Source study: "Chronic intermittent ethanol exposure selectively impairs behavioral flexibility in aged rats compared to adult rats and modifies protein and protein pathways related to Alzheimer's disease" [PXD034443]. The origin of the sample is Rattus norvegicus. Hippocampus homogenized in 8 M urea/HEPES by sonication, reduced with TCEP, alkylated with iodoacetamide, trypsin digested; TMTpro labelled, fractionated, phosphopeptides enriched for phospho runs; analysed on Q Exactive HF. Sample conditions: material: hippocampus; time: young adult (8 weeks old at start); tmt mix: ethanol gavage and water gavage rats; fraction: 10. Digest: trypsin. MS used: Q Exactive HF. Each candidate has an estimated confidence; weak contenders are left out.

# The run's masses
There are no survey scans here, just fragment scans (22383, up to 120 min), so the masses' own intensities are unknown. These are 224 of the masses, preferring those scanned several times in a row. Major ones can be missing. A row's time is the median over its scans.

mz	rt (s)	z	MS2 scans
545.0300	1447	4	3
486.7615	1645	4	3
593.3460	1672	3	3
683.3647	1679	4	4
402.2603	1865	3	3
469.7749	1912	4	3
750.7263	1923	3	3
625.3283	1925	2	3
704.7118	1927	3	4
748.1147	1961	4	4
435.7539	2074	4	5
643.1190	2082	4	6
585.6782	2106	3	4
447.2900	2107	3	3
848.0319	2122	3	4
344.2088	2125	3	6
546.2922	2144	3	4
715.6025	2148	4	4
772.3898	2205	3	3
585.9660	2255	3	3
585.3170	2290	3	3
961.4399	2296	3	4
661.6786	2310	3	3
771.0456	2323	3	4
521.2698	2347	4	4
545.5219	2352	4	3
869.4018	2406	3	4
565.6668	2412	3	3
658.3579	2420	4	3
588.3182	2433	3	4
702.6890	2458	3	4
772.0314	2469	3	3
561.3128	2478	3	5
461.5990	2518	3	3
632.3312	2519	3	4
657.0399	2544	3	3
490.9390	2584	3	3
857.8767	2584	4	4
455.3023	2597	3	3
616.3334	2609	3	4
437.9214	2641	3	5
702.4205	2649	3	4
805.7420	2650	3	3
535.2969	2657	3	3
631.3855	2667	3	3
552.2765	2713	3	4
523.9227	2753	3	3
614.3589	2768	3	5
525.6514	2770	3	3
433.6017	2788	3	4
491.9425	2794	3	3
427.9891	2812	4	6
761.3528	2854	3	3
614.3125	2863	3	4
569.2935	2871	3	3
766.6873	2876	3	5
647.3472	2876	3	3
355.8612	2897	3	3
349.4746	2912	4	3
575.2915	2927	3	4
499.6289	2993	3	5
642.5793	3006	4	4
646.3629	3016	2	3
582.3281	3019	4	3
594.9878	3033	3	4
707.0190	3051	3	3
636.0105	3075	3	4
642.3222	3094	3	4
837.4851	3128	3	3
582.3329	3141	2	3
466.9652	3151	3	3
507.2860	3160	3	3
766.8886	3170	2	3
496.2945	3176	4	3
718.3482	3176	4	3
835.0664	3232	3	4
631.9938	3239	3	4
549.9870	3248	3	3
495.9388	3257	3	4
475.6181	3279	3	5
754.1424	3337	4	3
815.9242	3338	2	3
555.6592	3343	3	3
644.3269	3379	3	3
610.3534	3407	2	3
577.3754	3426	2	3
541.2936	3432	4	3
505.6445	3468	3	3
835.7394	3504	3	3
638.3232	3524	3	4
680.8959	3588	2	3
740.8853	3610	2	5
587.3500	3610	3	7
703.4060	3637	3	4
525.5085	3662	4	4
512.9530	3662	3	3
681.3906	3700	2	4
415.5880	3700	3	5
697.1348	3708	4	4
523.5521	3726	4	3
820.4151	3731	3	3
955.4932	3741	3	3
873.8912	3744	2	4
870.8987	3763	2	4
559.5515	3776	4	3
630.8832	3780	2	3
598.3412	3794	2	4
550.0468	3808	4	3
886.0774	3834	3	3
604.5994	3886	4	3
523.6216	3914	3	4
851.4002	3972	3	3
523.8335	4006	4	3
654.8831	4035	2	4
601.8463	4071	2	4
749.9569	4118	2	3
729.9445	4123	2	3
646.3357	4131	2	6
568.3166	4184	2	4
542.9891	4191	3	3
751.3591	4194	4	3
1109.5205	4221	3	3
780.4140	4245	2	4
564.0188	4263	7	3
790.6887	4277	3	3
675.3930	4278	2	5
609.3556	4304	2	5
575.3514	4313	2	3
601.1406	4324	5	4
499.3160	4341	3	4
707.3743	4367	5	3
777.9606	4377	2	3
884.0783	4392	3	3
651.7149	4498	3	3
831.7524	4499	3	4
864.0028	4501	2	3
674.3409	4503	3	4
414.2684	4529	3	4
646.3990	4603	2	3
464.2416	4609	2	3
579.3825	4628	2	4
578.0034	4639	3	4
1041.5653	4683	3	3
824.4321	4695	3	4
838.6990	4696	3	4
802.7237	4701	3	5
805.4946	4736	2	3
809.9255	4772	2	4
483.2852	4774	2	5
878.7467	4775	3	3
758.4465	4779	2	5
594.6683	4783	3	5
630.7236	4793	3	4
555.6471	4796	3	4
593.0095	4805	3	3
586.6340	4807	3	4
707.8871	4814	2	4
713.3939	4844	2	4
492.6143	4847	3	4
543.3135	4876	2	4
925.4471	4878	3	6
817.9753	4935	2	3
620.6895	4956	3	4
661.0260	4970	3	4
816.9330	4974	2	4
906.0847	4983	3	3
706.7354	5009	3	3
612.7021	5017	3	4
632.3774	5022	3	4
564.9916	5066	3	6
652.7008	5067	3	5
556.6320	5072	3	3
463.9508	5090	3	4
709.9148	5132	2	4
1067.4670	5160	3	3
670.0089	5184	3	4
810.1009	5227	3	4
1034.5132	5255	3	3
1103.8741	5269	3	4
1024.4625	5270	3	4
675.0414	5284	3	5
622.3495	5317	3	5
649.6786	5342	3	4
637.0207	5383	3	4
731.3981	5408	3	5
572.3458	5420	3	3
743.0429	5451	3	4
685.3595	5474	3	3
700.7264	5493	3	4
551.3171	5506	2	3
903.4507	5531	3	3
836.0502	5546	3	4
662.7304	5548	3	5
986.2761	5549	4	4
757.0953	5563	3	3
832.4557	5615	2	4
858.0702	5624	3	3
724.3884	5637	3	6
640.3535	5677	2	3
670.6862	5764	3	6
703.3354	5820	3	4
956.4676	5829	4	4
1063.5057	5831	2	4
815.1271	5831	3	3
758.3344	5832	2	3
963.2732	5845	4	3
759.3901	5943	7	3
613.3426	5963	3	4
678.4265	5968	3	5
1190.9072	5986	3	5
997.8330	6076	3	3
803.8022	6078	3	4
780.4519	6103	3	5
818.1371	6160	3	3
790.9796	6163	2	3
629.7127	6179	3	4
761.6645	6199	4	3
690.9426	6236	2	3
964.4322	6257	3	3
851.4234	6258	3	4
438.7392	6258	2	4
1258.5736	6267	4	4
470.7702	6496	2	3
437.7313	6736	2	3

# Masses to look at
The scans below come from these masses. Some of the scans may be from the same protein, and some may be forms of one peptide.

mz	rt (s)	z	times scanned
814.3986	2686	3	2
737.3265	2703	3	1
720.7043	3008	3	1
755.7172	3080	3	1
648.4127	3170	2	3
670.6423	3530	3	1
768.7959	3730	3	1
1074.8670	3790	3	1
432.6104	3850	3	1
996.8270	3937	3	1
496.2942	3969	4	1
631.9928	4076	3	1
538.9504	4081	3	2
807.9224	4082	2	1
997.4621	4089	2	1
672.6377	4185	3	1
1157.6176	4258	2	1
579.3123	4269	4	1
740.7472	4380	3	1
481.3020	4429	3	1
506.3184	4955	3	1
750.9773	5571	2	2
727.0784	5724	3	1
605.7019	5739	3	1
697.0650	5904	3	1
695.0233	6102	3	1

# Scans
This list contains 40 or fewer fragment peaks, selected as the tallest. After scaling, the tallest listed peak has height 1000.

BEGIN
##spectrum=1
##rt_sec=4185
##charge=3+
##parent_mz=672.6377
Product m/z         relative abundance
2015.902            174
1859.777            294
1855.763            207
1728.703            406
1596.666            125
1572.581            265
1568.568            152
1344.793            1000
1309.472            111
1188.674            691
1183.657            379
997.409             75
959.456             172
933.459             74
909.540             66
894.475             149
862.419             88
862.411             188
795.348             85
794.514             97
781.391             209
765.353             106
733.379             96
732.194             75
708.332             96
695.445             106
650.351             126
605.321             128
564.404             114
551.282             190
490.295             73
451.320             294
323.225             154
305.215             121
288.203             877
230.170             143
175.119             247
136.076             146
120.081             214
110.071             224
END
Explained peaks: 175.119 = y1 +R, 288.203 = y2 +I, 795.348 = y6, 997.409 = y8 +SD, 1596.666 = y13, 1728.703 = b12, 2015.902 = precursor, 136.076 = Imm-Y, 305.215 = tag ion
Candidates, best first:
1) (+304.21)-DSLYVDSDC(+57.02)TMDIR and a sodium ion in place of a proton (+21.982 Da), position not fixed by the fragments (low)

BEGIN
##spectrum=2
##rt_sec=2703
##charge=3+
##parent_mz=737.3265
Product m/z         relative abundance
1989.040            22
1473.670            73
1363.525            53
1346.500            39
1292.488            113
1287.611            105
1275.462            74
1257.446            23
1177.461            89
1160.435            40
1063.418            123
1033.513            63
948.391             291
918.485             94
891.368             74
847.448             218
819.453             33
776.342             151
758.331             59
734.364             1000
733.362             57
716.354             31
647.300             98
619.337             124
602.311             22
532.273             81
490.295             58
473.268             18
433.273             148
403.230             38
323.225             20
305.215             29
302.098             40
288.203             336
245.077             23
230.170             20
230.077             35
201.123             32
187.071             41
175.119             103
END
Explained peaks: 175.119 = y1 +R, 288.203 = y2 +I, 403.230 = y3 +D, 532.273 = y4 +E, 647.300 = y5 +D, 776.342 = y6 +E, 891.368 = y7 +D, 948.391 = y8 +G, 1063.418 = y9 +D, 1177.461 = y10 +N, 1292.488 = y11 +D, 1363.525 = y12 +A, 433.273 = b1 +(+304.21)-Q, 490.295 = b2 +G, 619.337 = b3 +E, 734.364 = b4 +D, 847.448 = b5 +L, 918.485 = b6 +A, 1033.513 = b7 +D, 758.331 = y6-H2O, 1160.435 = y10-NH3, 1275.462 = y11-NH3, 1346.500 = y12-NH3, 473.268 = b2-NH3, 602.311 = b3-NH3, 716.354 = b4-H2O, 819.453 = a5, 187.071 = internal-GE, 230.077 = internal-DN, 245.077 = internal-ED, 302.098 = internal-GED, 305.215 = tag ion
Candidates, best first:
1) (+304.21)-QGEDLADNDGDEDEDIR (high)

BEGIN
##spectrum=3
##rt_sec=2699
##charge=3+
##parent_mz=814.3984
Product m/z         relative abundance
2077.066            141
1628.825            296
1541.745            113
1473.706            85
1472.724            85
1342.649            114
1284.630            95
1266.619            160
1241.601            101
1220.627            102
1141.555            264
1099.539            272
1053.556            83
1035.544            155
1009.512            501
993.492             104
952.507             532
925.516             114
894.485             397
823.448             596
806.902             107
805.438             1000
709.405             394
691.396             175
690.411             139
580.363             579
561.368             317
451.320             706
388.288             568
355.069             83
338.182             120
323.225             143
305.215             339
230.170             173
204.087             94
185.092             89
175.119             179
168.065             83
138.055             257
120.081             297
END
Explained peaks: 451.320 = y1 +K(+304.21), 580.363 = y2 +E, 709.405 = y3 +E, 823.448 = y4 +N, 894.485 = y5 +A, 1009.512 = y6 +D, 1241.601 = y8 +TM, 1342.649 = y9 +T, 561.368 = b2 +K(+304.21)Q, 690.411 = b3 +E, 805.438 = b4 +D, 952.507 = b5 +F, 1099.539 = b6 +M(+15.99), 691.396 = y3-H2O, 1035.544 = b6-CH4SO, 120.081 = Imm-F, 305.215 = tag ion
Candidates, best first:
1) K(+304.21)QEDFM(+15.99)TTMDANEEK(+304.21) (high)

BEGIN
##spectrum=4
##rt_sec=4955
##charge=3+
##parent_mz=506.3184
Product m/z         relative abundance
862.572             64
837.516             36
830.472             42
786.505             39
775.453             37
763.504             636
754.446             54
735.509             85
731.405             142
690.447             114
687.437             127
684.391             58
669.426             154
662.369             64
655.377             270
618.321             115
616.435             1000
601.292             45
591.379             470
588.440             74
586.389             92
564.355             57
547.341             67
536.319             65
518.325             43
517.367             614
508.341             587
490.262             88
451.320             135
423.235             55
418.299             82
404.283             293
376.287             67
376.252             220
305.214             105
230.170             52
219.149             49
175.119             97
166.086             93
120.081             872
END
Explained peaks: 451.320 = y1 +K(+304.21), 508.341 = y2 +G, 655.377 = y3 +M(+15.99), 754.446 = y4 +V, 404.283 = b1 +(+304.21)-V, 517.367 = b2 +L, 616.435 = b3 +V, 763.504 = b4 +F, 862.572 = b5 +V, 591.379 = y3-CH4SO, 690.447 = y4-CH4SO, 837.516 = y5-CH4SO, 376.287 = a1, 588.440 = a3, 735.509 = a4, 120.081 = Imm-F, 305.214 = tag ion
Candidates, best first:
1) (+304.21)-VLVFVM(+15.99)GK(+304.21) (high)

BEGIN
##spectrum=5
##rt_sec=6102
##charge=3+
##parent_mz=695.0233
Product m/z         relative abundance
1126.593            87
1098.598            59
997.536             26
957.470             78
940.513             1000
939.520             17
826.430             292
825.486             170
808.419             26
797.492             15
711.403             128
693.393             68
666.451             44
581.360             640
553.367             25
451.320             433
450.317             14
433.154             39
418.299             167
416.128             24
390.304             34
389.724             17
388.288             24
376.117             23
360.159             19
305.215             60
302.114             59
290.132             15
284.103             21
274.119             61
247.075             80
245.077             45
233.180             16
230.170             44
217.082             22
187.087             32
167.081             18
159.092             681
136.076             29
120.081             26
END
Explained peaks: 451.320 = y1 +K(+304.21), 711.403 = y3 +EM, 826.430 = y4 +D, 957.470 = y5 +M, 418.299 = b1 +(+304.21)-L, 581.360 = b2 +Y, 825.486 = b4 +IM, 940.513 = b5 +D, 1126.593 = b6 +W, 693.393 = y3-H2O, 808.419 = y4-H2O, 390.304 = a1, 553.367 = a2, 666.451 = a3, 797.492 = a4, 1098.598 = a6, 217.082 = internal-DE-CO, 245.077 = internal-DE, 247.075 = internal-MD, 274.119 = internal-DW-CO, 302.114 = internal-DW, 360.159 = internal-IMD, 376.117 = internal-MDE, 433.154 = internal-MDW, 136.076 = Imm-Y, 159.092 = Imm-W, 305.215 = tag ion
Candidates, best first:
1) (+304.21)-LYIMDWMDEMK(+304.21) (high)

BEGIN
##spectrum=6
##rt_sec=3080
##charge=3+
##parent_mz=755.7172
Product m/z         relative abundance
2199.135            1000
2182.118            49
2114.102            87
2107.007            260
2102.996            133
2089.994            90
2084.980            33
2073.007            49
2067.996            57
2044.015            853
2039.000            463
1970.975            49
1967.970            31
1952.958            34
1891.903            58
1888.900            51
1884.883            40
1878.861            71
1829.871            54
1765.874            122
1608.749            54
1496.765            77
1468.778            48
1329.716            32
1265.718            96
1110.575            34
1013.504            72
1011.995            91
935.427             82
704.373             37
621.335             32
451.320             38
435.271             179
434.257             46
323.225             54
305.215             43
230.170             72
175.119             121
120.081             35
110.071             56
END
Explained peaks: 175.119 = y1 +R, 435.271 = y3 +FL, 621.335 = y5 +AD, 1329.716 = y8 +K(+304.21)EM(+15.99), 434.257 = b1 +(+304.21)-E, 935.427 = b5, 1496.765 = b7 +K(+304.21)E, 1829.871 = b10 +M(+15.99)AD, 704.373 = y6-CH4SO, 1265.718 = y8-CH4SO, 1765.874 = b10-CH4SO, 2073.007 = b12-NH3, 1468.778 = a7, 120.081 = Imm-F, 305.215 = tag ion
Candidates, best first:
1) (+304.21)-EQEEDK(+304.21)EM(+15.99)ADFLR picked at isotope +1 (high)

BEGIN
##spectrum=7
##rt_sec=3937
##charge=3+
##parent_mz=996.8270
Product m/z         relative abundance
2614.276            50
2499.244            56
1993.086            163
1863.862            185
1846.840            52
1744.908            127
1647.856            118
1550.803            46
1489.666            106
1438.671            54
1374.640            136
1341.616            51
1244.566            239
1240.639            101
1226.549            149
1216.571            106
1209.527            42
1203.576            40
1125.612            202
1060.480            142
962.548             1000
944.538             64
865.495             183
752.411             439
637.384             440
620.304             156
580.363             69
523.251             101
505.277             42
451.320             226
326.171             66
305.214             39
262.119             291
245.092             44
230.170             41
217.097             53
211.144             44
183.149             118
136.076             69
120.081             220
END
Explained peaks: 451.320 = y1 +K(+304.21), 580.363 = y2 +E, 637.384 = y3 +G, 752.411 = y4 +D, 865.495 = y5 +L, 962.548 = y6 +P, 1125.612 = y7 +Y, 1240.639 = y8 +D, 1550.803 = y11 +PNV, 1647.856 = y12 +P, 1744.908 = y13 +P, 2499.244 = y20, 2614.276 = y21 +D, 262.119 = b2 +FN, 1060.480 = b9, 1244.566 = b11 +PS, 1341.616 = b12 +P, 1438.671 = b13 +P, 1863.862 = b17, 944.538 = y6-H2O, 245.092 = b2-NH3, 1226.549 = b11-H2O, 1846.840 = b17-NH3, 1216.571 = a11, 183.149 = internal-PL-CO, 211.144 = internal-PL, 326.171 = internal-PLD, 505.277 = internal-PPPNV, 523.251 = internal-PPNVD, 620.304 = internal-PPPNVD, 120.081 = Imm-F, 136.076 = Imm-Y, 305.214 = tag ion
Candidates, best first:
1) FNIDGNNERPSPPPNVDYPLDGEK(+304.21) (high)

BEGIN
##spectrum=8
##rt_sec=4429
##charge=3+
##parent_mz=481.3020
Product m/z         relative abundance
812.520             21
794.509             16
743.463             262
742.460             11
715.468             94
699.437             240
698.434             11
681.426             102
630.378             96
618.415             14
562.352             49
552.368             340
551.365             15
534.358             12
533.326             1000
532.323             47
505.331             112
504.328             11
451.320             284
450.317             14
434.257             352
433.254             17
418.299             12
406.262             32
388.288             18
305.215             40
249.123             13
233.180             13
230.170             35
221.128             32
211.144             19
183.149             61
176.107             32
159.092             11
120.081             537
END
Explained peaks: 451.320 = y1 +K(+304.21), 552.368 = y2 +T, 699.437 = y3 +F, 812.520 = y4 +I, 434.257 = b1 +(+304.21)-E, 533.326 = b2 +V, 630.378 = b3 +P, 743.463 = b4 +I, 534.358 = y2-H2O, 681.426 = y3-H2O, 794.509 = y4-H2O, 406.262 = a1, 505.331 = a2, 715.468 = a4, 183.149 = internal-PI-CO, 211.144 = internal-PI, 221.128 = internal-FT-CO, 249.123 = internal-FT, 120.081 = Imm-F, 305.215 = tag ion
Candidates, best first:
1) (+304.21)-EVPIFTK(+304.21) (high)

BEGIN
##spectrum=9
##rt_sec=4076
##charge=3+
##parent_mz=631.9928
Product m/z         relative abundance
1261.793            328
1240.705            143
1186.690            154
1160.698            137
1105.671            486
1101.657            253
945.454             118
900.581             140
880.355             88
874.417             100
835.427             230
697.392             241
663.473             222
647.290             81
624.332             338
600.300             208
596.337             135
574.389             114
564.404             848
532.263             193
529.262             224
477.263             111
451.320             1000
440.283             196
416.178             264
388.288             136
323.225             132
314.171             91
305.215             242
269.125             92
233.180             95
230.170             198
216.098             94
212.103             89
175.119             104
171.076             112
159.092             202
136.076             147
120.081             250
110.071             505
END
Explained peaks: 175.119 = y1 +R, 532.263 = y4 +HYG, 647.290 = y5 +D, 874.417 = y7 +NL, 945.454 = y8 +A, 477.263 = b2 +(+304.21)-DG, 624.332 = b3 +F, 835.427 = b6 +PGG, 596.337 = a3, 212.103 = internal-PGG, 110.071 = Imm-H, 120.081 = Imm-F, 136.076 = Imm-Y, 305.215 = tag ion
Candidates, best first:
1) (+304.21)-DGFPGGLANLDHYGR picked at isotope +1 (fairly high)

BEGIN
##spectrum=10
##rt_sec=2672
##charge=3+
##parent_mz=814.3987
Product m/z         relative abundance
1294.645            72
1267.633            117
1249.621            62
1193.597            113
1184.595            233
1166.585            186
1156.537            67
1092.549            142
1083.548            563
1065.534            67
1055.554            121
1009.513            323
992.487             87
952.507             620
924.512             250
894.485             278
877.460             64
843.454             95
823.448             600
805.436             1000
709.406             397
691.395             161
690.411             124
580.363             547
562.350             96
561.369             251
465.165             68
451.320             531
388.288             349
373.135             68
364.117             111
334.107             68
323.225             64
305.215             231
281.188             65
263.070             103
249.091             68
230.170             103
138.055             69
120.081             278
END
Same precursor as scan 3 and at about the same time. A modification may sit on another residue here, which would move the fragments between the two sites. The peaks in common include that scan's b4, b5, y1, y2, y3, y4, y5 and y6.
Explained peaks: 451.320 = y1 +K(+304.21), 580.363 = y2 +E, 709.406 = y3 +E, 823.448 = y4 +N, 894.485 = y5 +A, 1009.513 = y6 +D, 561.369 = b2 +K(+304.21)Q, 281.188 = b2²⁺, 690.411 = b3 +E, 805.436 = b4 +D, 952.507 = b5 +F, 1083.548 = b6 +M, 1184.595 = b7 +T, 562.350 = y2-H2O, 691.395 = y3-H2O, 877.460 = y5-NH3, 992.487 = y6-NH3, 1092.549 = y7-CH4SO, 1193.597 = y8-CH4SO, 1294.645 = y9-CH4SO, 1065.534 = b6-H2O, 1166.585 = b7-H2O, 1267.633 = b8-H2O, 924.512 = a5, 1055.554 = a6, 249.091 = internal-TM(+15.99), 263.070 = internal-M(+15.99)D, 334.107 = internal-M(+15.99)DA, 364.117 = internal-TM(+15.99)D, 373.135 = internal-QED, 465.165 = internal-TTM(+15.99)D, 120.081 = Imm-F, 305.215 = tag ion
Candidates, best first:
1) K(+304.21)QEDFMTTM(+15.99)DANEEK(+304.21) (fairly high)

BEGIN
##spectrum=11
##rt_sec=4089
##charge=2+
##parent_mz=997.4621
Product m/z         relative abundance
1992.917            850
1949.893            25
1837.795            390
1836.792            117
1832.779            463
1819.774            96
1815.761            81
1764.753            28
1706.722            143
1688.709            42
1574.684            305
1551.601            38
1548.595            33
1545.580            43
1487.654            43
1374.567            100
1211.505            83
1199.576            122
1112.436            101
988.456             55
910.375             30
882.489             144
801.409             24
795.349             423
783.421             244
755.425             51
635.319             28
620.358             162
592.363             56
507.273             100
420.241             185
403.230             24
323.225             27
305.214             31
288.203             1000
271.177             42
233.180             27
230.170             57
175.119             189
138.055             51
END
Explained peaks: 175.119 = y1 +R, 288.203 = y2 +I, 403.230 = y3 +D, 635.319 = y5 +TM, 795.349 = y6 +C(+57.02), 910.375 = y7 +D, 1112.436 = y9 +DS, 1211.505 = y10 +V, 1374.567 = y11 +Y, 1487.654 = y12 +L, 1574.684 = y13 +S, 420.241 = b1 +(+304.21)-D, 507.273 = b2 +S, 620.358 = b3 +L, 783.421 = b4 +Y, 882.489 = b5 +V, 1199.576 = b8 +DSD, 1706.722 = b12, 271.177 = y2-NH3, 1688.709 = b12-H2O, 592.363 = a3, 755.425 = a4, 988.456 = precursor-H2O²⁺, 305.214 = tag ion
Candidates, best first:
1) (+304.21)-DSLYVDSDC(+57.02)TMDIR (high)

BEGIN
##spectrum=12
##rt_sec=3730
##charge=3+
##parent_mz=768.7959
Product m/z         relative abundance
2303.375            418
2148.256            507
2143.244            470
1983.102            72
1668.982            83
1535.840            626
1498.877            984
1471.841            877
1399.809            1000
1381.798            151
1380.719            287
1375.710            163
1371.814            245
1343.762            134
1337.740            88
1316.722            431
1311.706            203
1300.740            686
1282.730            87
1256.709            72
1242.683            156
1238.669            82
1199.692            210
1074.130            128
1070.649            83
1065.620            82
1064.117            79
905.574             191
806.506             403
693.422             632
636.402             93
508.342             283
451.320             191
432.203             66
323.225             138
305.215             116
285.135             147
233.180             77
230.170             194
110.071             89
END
Explained peaks: 451.320 = y1 +K(+304.21), 508.342 = y2 +G, 636.402 = y3 +Q, 693.422 = y4 +G, 806.506 = y5 +I, 905.574 = y6 +V, 1070.649 = b4, 1199.692 = b5 +E, 1300.740 = b6 +T, 1399.809 = b7 +V, 1498.877 = b8 +V, 1668.982 = b10 +IG, 1282.730 = b6-H2O, 1381.798 = b7-H2O, 1371.814 = a7, 305.215 = tag ion
Candidates, best first:
1) (+304.21)-FK(+304.21)GEETVVIGQGK(+304.21) (high)

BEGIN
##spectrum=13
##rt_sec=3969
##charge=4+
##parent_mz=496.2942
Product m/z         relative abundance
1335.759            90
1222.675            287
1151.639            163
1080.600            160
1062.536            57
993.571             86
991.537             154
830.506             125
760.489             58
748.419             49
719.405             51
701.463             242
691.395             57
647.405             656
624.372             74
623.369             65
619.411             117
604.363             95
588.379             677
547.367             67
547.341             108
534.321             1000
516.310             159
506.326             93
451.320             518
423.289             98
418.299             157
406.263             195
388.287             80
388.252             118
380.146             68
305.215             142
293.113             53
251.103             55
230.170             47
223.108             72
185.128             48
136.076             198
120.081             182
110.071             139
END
Explained peaks: 451.320 = y1 +K(+304.21), 588.379 = y2 +H, 701.463 = y3 +L, 830.506 = y4 +E, 993.571 = y5 +Y, 1080.600 = y6 +S, 1151.639 = y7 +A, 1222.675 = y8 +A, 1335.759 = y9 +L, 406.263 = b1 +(+304.21)-T, 534.321 = b2 +Q, 647.405 = b3 +I, 760.489 = b4 +L, 516.310 = b2-H2O, 506.326 = a2, 619.411 = a3, 185.128 = internal-LA, 223.108 = internal-SY-CO, 251.103 = internal-SY, 293.113 = internal-YE, 380.146 = internal-SYE, 110.071 = Imm-H, 136.076 = Imm-Y, 305.215 = tag ion
Candidates, best first:
1) (+304.21)-TQILAASYELHK(+304.21) (high)

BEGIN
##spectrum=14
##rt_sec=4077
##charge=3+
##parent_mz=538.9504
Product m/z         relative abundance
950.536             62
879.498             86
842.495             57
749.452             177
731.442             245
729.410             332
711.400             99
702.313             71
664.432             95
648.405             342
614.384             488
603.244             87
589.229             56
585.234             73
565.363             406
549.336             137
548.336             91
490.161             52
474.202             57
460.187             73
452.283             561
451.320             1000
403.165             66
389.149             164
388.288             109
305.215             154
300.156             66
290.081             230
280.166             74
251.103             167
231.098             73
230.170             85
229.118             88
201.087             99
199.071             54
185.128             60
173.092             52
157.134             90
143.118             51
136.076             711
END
Explained peaks: 451.320 = y1 +K(+304.21), 614.384 = y2 +Y, 729.410 = y3 +D, 842.495 = y4 +L, 201.087 = b2 +EA, 474.202 = b4 +IC(+57.02), 603.244 = b5 +E, 702.313 = b6 +V, 711.400 = y3-H2O, 585.234 = b5-H2O, 173.092 = a2, 157.134 = internal-AI-CO, 185.128 = internal-AI, 229.118 = internal-EV, 290.081 = internal-C(+57.02)E, 300.156 = internal-EVA, 389.149 = internal-C(+57.02)EV, 403.165 = internal-IC(+57.02)E, 460.187 = internal-C(+57.02)EVA, 136.076 = Imm-Y, 305.215 = tag ion
Candidates, best first:
1) EAIC(+57.02)EVALDYK(+304.21) (high)

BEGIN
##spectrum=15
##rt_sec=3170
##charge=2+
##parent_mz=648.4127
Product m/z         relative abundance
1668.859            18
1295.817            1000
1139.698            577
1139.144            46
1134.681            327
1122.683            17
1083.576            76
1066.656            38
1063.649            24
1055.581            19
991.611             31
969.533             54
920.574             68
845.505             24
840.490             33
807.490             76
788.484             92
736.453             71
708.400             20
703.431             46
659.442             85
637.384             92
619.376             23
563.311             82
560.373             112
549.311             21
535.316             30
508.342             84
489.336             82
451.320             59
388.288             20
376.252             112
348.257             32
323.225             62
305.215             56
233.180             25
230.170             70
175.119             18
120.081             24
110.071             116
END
Explained peaks: 451.320 = y1 +K(+304.21), 508.342 = y2 +G, 637.384 = y3 +E, 736.453 = y4 +V, 807.490 = y5 +A, 920.574 = y6 +L, 376.252 = b1 +(+304.21)-A, 489.336 = b2 +L, 560.373 = b3 +A, 659.442 = b4 +V, 788.484 = b5 +E, 845.505 = b6 +G, 619.376 = y3-H2O, 348.257 = a1, 1295.817 = precursor, 305.215 = tag ion
Candidates, best first:
1) (+304.21)-ALAVEGK(+304.21) (high)

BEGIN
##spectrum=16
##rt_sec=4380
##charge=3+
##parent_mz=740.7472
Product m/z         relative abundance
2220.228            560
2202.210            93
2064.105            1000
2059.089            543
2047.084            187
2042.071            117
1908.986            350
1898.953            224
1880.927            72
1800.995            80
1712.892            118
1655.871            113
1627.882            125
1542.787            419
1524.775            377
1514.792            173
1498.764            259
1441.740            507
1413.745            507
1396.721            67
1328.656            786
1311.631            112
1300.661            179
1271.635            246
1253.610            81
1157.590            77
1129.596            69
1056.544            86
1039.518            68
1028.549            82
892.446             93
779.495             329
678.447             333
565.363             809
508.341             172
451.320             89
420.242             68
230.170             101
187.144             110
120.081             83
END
Explained peaks: 451.320 = y1 +K(+304.21), 508.341 = y2 +G, 565.363 = y3 +G, 678.447 = y4 +L, 779.495 = y5 +T, 1800.995 = y14, 420.242 = b1 +(+304.21)-D, 1056.544 = b6, 1157.590 = b7 +T, 1271.635 = b8 +N, 1328.656 = b9 +G, 1441.740 = b10 +L, 1542.787 = b11 +T, 1655.871 = b12 +L, 1712.892 = b13 +G, 892.446 = b5-NH3, 1039.518 = b6-NH3, 1311.631 = b9-NH3, 1524.775 = b11-H2O, 1028.549 = a6, 1129.596 = a7, 1300.661 = a9, 1413.745 = a10, 1514.792 = a11, 1627.882 = a12, 2220.228 = precursor, 120.081 = Imm-F
Candidates, best first:
1) (+304.21)-DREGFFTNGLTLGGK(+304.21) (high)

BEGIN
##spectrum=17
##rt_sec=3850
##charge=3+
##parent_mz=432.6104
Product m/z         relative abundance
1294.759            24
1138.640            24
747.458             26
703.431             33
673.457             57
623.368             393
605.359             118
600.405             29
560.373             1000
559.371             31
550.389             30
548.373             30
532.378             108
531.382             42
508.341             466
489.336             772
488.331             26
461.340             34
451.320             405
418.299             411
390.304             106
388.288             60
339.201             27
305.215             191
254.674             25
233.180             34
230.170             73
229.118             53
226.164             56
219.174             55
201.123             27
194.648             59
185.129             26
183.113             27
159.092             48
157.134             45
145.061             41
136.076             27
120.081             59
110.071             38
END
Explained peaks: 451.320 = y1 +K(+304.21), 226.164 = y1²⁺, 550.389 = y2 +V, 418.299 = b1 +(+304.21)-L, 489.336 = b2 +A, 560.373 = b3 +A, 390.304 = a1, 461.340 = a2, 532.378 = a3, 305.215 = tag ion
Candidates, best first:
1) (+304.21)-LAAEGVK(+304.21) (low)
2) (+304.21)-ALAVEGK(+304.21) (very low)
Different peptides fit this precursor.

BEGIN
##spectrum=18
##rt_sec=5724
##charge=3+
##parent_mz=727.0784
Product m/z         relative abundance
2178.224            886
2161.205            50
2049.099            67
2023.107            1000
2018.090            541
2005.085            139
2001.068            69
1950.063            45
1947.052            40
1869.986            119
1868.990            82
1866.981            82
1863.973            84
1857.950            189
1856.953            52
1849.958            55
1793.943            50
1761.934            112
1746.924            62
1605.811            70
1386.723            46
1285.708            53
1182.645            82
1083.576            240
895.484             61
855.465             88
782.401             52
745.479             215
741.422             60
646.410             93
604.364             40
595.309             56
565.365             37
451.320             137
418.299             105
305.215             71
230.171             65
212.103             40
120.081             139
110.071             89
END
Explained peaks: 451.320 = y1 +K(+304.21), 1285.708 = y8, 1761.934 = y12, 418.299 = b1 +(+304.21)-I, 1386.723 = b9, 120.081 = Imm-F, 305.215 = tag ion
Candidates, best first:
1) (+304.21)-ISFLENNLEQLTK(+304.21) + a sodium ion in place of a proton (+21.982 Da) (site open) (very low)

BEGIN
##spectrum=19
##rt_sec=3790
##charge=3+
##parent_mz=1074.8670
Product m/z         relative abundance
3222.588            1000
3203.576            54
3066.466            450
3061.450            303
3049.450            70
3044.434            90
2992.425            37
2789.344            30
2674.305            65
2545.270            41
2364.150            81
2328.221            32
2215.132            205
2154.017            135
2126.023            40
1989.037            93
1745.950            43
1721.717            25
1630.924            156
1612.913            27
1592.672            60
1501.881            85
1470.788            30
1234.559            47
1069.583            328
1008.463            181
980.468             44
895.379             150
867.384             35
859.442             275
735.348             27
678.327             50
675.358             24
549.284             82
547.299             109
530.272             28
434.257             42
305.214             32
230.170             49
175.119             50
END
Explained peaks: 175.119 = y1 +R, 547.299 = y4 +PFQ, 675.358 = y5 +Q, 859.442 = y7 +PS, 1069.583 = y9 +PL, 1501.881 = y10 +K(+304.21), 1630.924 = y11 +E, 1745.950 = y12 +D, 1989.037 = y15 +GGE, 2215.132 = y17 +PE, 2328.221 = y18 +L, 2545.270 = y20 +GC(+57.02), 2674.305 = y21 +E, 2789.344 = y22 +D, 434.257 = b1 +(+304.21)-E, 549.284 = b2 +D, 678.327 = b3 +E, 735.348 = b4 +G, 895.379 = b5 +C(+57.02), 1008.463 = b6 +L, 1234.559 = b8 +PE, 1592.672 = b12, 1721.717 = b13 +E, 2154.017 = b14 +K(+304.21), 2364.150 = b16 +PL, 530.272 = y4-NH3, 1612.913 = y11-H2O, 867.384 = a5, 980.468 = a6, 2126.023 = a14, 3222.588 = precursor, 305.214 = tag ion
Candidates, best first:
1) (+304.21)-EDEGC(+57.02)LPEGGEDEK(+304.21)PLPSQPFQR (high)

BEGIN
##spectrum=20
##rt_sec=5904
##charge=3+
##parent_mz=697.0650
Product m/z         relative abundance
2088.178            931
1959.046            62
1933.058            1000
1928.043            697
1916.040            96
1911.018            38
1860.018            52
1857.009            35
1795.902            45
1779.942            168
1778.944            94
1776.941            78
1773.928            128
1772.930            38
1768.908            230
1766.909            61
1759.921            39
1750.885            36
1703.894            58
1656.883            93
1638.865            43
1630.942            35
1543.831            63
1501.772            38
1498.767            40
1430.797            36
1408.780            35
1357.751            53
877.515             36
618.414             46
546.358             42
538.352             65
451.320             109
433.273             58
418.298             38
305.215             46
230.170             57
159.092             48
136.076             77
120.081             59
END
Explained peaks: 451.320 = y1 +K(+304.21), 1357.751 = y9, 1543.831 = y10 +W, 433.273 = b1 +(+304.21)-Q, 546.358 = b2 +L, 1408.780 = b9, 1638.865 = b11 +TE, 159.092 = Imm-W, 305.215 = tag ion
Candidates, best first:
1) (+304.21)-QLWGLLIEETEK(+304.21), carrying a sodium ion in place of a proton (+21.982 Da) at an undetermined site (very low)

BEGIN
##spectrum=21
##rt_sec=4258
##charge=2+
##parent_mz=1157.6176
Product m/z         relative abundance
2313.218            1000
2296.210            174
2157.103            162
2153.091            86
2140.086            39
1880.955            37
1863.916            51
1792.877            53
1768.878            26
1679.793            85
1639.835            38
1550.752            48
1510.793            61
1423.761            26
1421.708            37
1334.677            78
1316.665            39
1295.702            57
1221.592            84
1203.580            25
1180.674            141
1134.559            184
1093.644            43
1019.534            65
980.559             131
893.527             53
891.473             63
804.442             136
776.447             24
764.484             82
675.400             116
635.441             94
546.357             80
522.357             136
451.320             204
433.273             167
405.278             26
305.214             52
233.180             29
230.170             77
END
Explained peaks: 451.320 = y1 +K(+304.21), 522.357 = y2 +A, 635.441 = y3 +L, 764.484 = y4 +E, 893.527 = y5 +E, 980.559 = y6 +S, 1093.644 = y7 +L, 1180.674 = y8 +S, 1295.702 = y9 +D, 1423.761 = y10 +Q, 1510.793 = y11 +S, 1639.835 = y12 +E, 1768.878 = y13 +E, 433.273 = b1 +(+304.21)-Q, 546.357 = b2 +L, 675.400 = b3 +E, 804.442 = b4 +E, 891.473 = b5 +S, 1019.534 = b6 +Q, 1134.559 = b7 +D, 1221.592 = b8 +S, 1334.677 = b9 +L, 1421.708 = b10 +S, 1550.752 = b11 +E, 1679.793 = b12 +E, 1792.877 = b13 +L, 1863.916 = b14 +A, 1203.580 = b8-H2O, 1316.665 = b9-H2O, 405.278 = a1, 776.447 = a4, 305.214 = tag ion
Candidates, best first:
1) (+304.21)-QLEESQDSLSEELAK(+304.21) (high)

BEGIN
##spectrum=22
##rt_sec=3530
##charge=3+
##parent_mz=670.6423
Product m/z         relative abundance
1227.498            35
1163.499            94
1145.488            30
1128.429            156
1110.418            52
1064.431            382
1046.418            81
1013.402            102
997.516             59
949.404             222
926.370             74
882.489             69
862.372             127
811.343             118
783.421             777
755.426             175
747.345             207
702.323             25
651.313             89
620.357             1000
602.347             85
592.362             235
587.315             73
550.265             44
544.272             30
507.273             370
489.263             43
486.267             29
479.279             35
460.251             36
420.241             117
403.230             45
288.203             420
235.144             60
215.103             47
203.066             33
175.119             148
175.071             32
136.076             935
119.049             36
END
Relative to scan 11, the neutral mass is about 16.00 Da heavier. Recurring here: scan 11's b1, b2, b3, b4, b5, y1, y2 and y3. Moved by the same mass: that scan's y5 to 651.313, y6 to 811.343, y7 to 926.370, y9 to 1128.429, y10 to 1227.498.
Explained peaks: 175.119 = y1 +R, 288.203 = y2 +I, 403.230 = y3 +D, 550.265 = y4 +M(+15.99), 651.313 = y5 +T, 811.343 = y6 +C(+57.02), 926.370 = y7 +D, 1013.402 = y8 +S, 1128.429 = y9 +D, 1227.498 = y10 +V, 420.241 = b1 +(+304.21)-D, 507.273 = b2 +S, 620.357 = b3 +L, 783.421 = b4 +Y, 882.489 = b5 +V, 997.516 = b6 +D, 486.267 = y4-CH4SO, 587.315 = y5-CH4SO, 747.345 = y6-CH4SO, 862.372 = y7-CH4SO, 949.404 = y8-CH4SO, 1064.431 = y9-CH4SO, 1110.418 = y9-H2O, 1163.499 = y10-CH4SO, 489.263 = b2-H2O, 602.347 = b3-H2O, 479.279 = a2, 592.362 = a3, 755.426 = a4, 175.071 = internal-DS-CO, 203.066 = internal-DS, 215.103 = internal-VD, 136.076 = Imm-Y
Candidates, best first:
1) (+304.21)-DSLYVDSDC(+57.02)TM(+15.99)DIR (high)

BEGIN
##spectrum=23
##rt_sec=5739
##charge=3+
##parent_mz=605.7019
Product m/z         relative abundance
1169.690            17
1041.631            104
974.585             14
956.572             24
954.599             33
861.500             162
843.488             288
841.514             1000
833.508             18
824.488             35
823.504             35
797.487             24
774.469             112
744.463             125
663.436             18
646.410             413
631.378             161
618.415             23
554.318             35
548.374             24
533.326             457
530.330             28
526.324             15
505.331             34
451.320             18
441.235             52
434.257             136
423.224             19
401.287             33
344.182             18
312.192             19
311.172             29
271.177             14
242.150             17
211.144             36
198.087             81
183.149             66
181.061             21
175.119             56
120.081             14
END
Explained peaks: 175.119 = y1 +R, 401.287 = y3 +II, 530.330 = y4 +E, 631.378 = y5 +T, 744.463 = y6 +L, 841.514 = y7 +P, 954.599 = y8 +L, 1041.631 = y9 +S, 1169.690 = y10 +Q, 434.257 = b1 +(+304.21)-E, 533.326 = b2 +V, 646.410 = b3 +L, 774.469 = b4 +Q, 861.500 = b5 +S, 974.585 = b6 +L, 271.177 = y2-NH3, 823.504 = y7-H2O, 824.488 = y7-NH3, 843.488 = b5-H2O, 956.572 = b6-H2O, 505.331 = a2, 618.415 = a3, 833.508 = a5, 183.149 = internal-LP-CO, 211.144 = internal-LP, 242.150 = internal-LQ, 312.192 = internal-PLT, 344.182 = internal-LTE, 441.235 = internal-PLTE, 554.318 = internal-PLTEI
Candidates, best first:
1) (+304.21)-EVLQSLPLTEIIR (high)

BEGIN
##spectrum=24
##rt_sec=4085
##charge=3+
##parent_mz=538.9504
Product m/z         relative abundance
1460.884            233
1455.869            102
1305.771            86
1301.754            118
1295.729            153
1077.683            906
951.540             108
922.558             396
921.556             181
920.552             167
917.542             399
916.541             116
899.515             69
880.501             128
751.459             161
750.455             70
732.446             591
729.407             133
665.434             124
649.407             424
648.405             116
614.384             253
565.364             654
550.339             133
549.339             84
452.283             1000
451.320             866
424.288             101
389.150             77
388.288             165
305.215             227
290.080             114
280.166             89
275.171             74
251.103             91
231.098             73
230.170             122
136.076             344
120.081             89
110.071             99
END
The same precursor as scan 14 and at about the same time. The peaks in common include scan 14's y1, y2 and y3.
Explained peaks: 451.320 = y1 +K(+304.21), 614.384 = y2 +Y, 729.407 = y3 +D, 136.076 = Imm-Y, 305.215 = tag ion
Candidates, best first:
1) EAIC(+57.02)EVALDYK(+304.21) (low)

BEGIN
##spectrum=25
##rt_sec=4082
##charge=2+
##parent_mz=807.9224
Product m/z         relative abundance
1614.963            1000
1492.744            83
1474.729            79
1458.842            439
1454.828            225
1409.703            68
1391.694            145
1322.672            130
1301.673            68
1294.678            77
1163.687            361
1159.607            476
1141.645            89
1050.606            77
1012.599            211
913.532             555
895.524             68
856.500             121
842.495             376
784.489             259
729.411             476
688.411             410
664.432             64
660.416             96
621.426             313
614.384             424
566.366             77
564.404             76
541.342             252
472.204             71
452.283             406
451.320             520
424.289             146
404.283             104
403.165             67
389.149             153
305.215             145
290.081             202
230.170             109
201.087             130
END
The same neutral mass as scan 14, at another charge and at about the same time. Shared peaks include scan 14's b2, y1, y2, y3 and y4.
Explained peaks: 451.320 = y1 +K(+304.21), 614.384 = y2 +Y, 729.411 = y3 +D, 842.495 = y4 +L, 913.532 = y5 +A, 1012.599 = y6 +V, 1141.645 = y7 +E, 1301.673 = y8 +C(+57.02), 201.087 = b2 +EA, 895.524 = y5-H2O, 389.149 = internal-C(+57.02)EV, 403.165 = internal-IC(+57.02)E, 305.215 = tag ion
Candidates, best first:
1) EAIC(+57.02)EVALDYK(+304.21) (high)

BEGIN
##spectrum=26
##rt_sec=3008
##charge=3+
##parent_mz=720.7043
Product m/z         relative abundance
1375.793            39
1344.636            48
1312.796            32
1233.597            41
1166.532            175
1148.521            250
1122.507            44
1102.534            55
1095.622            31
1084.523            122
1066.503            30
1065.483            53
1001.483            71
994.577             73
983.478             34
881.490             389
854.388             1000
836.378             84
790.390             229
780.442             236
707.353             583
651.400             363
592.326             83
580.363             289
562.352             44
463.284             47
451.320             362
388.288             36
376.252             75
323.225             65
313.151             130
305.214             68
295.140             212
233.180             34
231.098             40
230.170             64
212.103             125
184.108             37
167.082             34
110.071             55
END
Explained peaks: 451.320 = y1 +K(+304.21), 580.363 = y2 +E, 651.400 = y3 +A, 780.442 = y4 +E, 881.490 = y5 +T, 994.577 = y6 +L, 1095.622 = y7 +T, 376.252 = b1 +(+304.21)-A, 463.284 = b2 +S, 592.326 = b3 +E, 707.353 = b4 +D, 854.388 = b5 +M(+15.99), 1065.483 = b7 +PN, 1166.532 = b8 +T, 562.352 = y2-H2O, 790.390 = b5-CH4SO, 836.378 = b5-H2O, 1001.483 = b7-CH4SO, 1102.534 = b8-CH4SO, 1148.521 = b8-H2O, 184.108 = internal-PN-CO, 212.103 = internal-PN, 231.098 = internal-TE, 295.140 = internal-PNT-H2O, 313.151 = internal-PNT, 305.214 = tag ion
Candidates, best first:
1) (+304.21)-ASEDM(+15.99)PNTLTEAEK(+304.21) (high)

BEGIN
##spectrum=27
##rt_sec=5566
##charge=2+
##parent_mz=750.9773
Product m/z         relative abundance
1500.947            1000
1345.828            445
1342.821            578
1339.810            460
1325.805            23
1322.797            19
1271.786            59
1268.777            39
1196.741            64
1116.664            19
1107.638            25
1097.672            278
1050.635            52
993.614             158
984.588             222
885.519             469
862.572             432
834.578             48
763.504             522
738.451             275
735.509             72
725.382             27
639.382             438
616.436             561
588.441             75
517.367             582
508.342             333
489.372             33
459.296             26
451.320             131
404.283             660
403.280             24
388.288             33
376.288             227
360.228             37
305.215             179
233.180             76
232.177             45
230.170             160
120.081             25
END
Against scan 4, this peptide measures about 15.99 Da lighter. Recurring here: scan 4's b1, b2, b3, b4, b5, y1 and y2. Shifted by that mass: that scan's y3 to 639.382, y4 to 738.451.
Explained peaks: 451.320 = y1 +K(+304.21), 508.342 = y2 +G, 639.382 = y3 +M, 738.451 = y4 +V, 885.519 = y5 +F, 984.588 = y6 +V, 1097.672 = y7 +L, 404.283 = b1 +(+304.21)-V, 517.367 = b2 +L, 616.436 = b3 +V, 763.504 = b4 +F, 862.572 = b5 +V, 993.614 = b6 +M, 1050.635 = b7 +G, 376.288 = a1, 489.372 = a2, 588.441 = a3, 735.509 = a4, 834.578 = a5, 1500.947 = precursor, 360.228 = internal-LVF, 459.296 = internal-LVFV, 120.081 = Imm-F, 305.215 = tag ion
Candidates, best first:
1) (+304.21)-VLVFVMGK(+304.21) (high)

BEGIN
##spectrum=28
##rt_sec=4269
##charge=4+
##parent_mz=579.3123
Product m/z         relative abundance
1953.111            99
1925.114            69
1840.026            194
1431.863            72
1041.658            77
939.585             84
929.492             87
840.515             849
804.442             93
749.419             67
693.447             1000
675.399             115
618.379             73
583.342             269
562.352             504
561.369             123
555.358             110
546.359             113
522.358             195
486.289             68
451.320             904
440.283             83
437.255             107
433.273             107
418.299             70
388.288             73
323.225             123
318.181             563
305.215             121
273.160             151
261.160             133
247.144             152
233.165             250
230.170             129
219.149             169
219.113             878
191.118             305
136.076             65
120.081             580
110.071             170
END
Same neutral mass as scan 21, at another charge and at about the same time. Recurring here: scan 21's b1, b2, b3, b4, y1 and y2.
Explained peaks: 451.320 = y1 +K(+304.21), 522.358 = y2 +A, 433.273 = b1 +(+304.21)-Q, 546.359 = b2 +L, 675.399 = b3 +E, 804.442 = b4 +E, 305.215 = tag ion
Candidates, best first:
1) (+304.21)-QLEESQDSLSEELAK(+304.21) (fairly high)

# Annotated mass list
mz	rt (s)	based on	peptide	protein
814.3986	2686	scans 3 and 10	K(+304.21)QEDFM(+15.99)TTMDANEEK(+304.21)	Sptbn1
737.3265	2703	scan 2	(+304.21)-QGEDLADNDGDEDEDIR	Nlgn3
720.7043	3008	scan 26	(+304.21)-ASEDM(+15.99)PNTLTEAEK(+304.21)	Sptbn1
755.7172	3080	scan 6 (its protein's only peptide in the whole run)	(+304.21)-EQEEDK(+304.21)EM(+15.99)ADFLR picked at isotope +1	Bmerb1 (rests on one peptide)
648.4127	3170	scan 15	(+304.21)-ALAVEGK(+304.21)	Sptbn1
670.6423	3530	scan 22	(+304.21)-DSLYVDSDC(+57.02)TM(+15.99)DIR	Pfn2
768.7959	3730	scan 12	(+304.21)-FK(+304.21)GEETVVIGQGK(+304.21)	Kif5c
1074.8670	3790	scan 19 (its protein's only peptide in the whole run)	(+304.21)-EDEGC(+57.02)LPEGGEDEK(+304.21)PLPSQPFQR	Kcna6 (rests on one peptide)
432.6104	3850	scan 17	(+304.21)-LAAEGVK(+304.21) (only a guess)	-
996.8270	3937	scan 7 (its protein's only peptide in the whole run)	FNIDGNNERPSPPPNVDYPLDGEK(+304.21)	Actr10 (rests on one peptide)
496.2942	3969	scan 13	(+304.21)-TQILAASYELHK(+304.21)	Sptbn1
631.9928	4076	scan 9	(+304.21)-DGFPGGLANLDHYGR picked at isotope +1	-
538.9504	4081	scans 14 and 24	EAIC(+57.02)EVALDYK(+304.21)	Sptbn1
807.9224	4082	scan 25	EAIC(+57.02)EVALDYK(+304.21)	Sptbn1
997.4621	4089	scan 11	(+304.21)-DSLYVDSDC(+57.02)TMDIR	Pfn2
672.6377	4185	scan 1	(+304.21)-DSLYVDSDC(+57.02)TMDIR + a sodium ion in place of a proton (+21.982 Da) (site open) (only a guess)	Pfn2, if the peptide is right
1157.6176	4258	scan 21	(+304.21)-QLEESQDSLSEELAK(+304.21)	Kif5c
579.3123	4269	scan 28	(+304.21)-QLEESQDSLSEELAK(+304.21)	Kif5c
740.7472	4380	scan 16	(+304.21)-DREGFFTNGLTLGGK(+304.21)	Pfn2
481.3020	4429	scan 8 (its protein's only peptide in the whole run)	(+304.21)-EVPIFTK(+304.21)	Vps18 (rests on one peptide)
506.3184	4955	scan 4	(+304.21)-VLVFVM(+15.99)GK(+304.21)	Pfn2
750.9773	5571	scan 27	(+304.21)-VLVFVMGK(+304.21)	Pfn2
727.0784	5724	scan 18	(+304.21)-ISFLENNLEQLTK(+304.21) and a sodium ion in place of a proton (+21.982 Da), position not fixed by the fragments (only a guess)	Kif5c (or a close relative), if the peptide is right
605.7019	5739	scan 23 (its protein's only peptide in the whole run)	(+304.21)-EVLQSLPLTEIIR	Stat2 (rests on one peptide)
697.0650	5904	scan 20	(+304.21)-QLWGLLIEETEK(+304.21) and a sodium ion in place of a proton (+21.982 Da), position not fixed by the fragments (only a guess)	Sptbn1, if the peptide is right
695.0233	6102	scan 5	(+304.21)-LYIMDWMDEMK(+304.21)	Sptbn1

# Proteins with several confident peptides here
- Scans 3, 5, 10, 13, 14, 15, 25 and 26: 6 peptides of Spectrin beta chain (Sptbn1, A6JQC5). These scans cover residues 282-288, 538-548, 1086-1099, 1210-1224, 1798-1809 and 2258-2268 of its 2363 residues. Scans 20 and 24 may belong here too.
- Scans 4, 11, 16, 22 and 27: 3 peptides of Profilin-2 (Pfn2, Q9EPC6). These scans cover residues 55-69, 76-89 and 109-116 of its 140 residues. Scan 1 may belong here too.
- Scans 12, 21 and 28: 2 peptides of Kinesin heavy chain isoform 5C (Kif5c, P56536). These scans cover residues 33-45 and 655-669 of its 955 residues. Scan 18 may belong here too.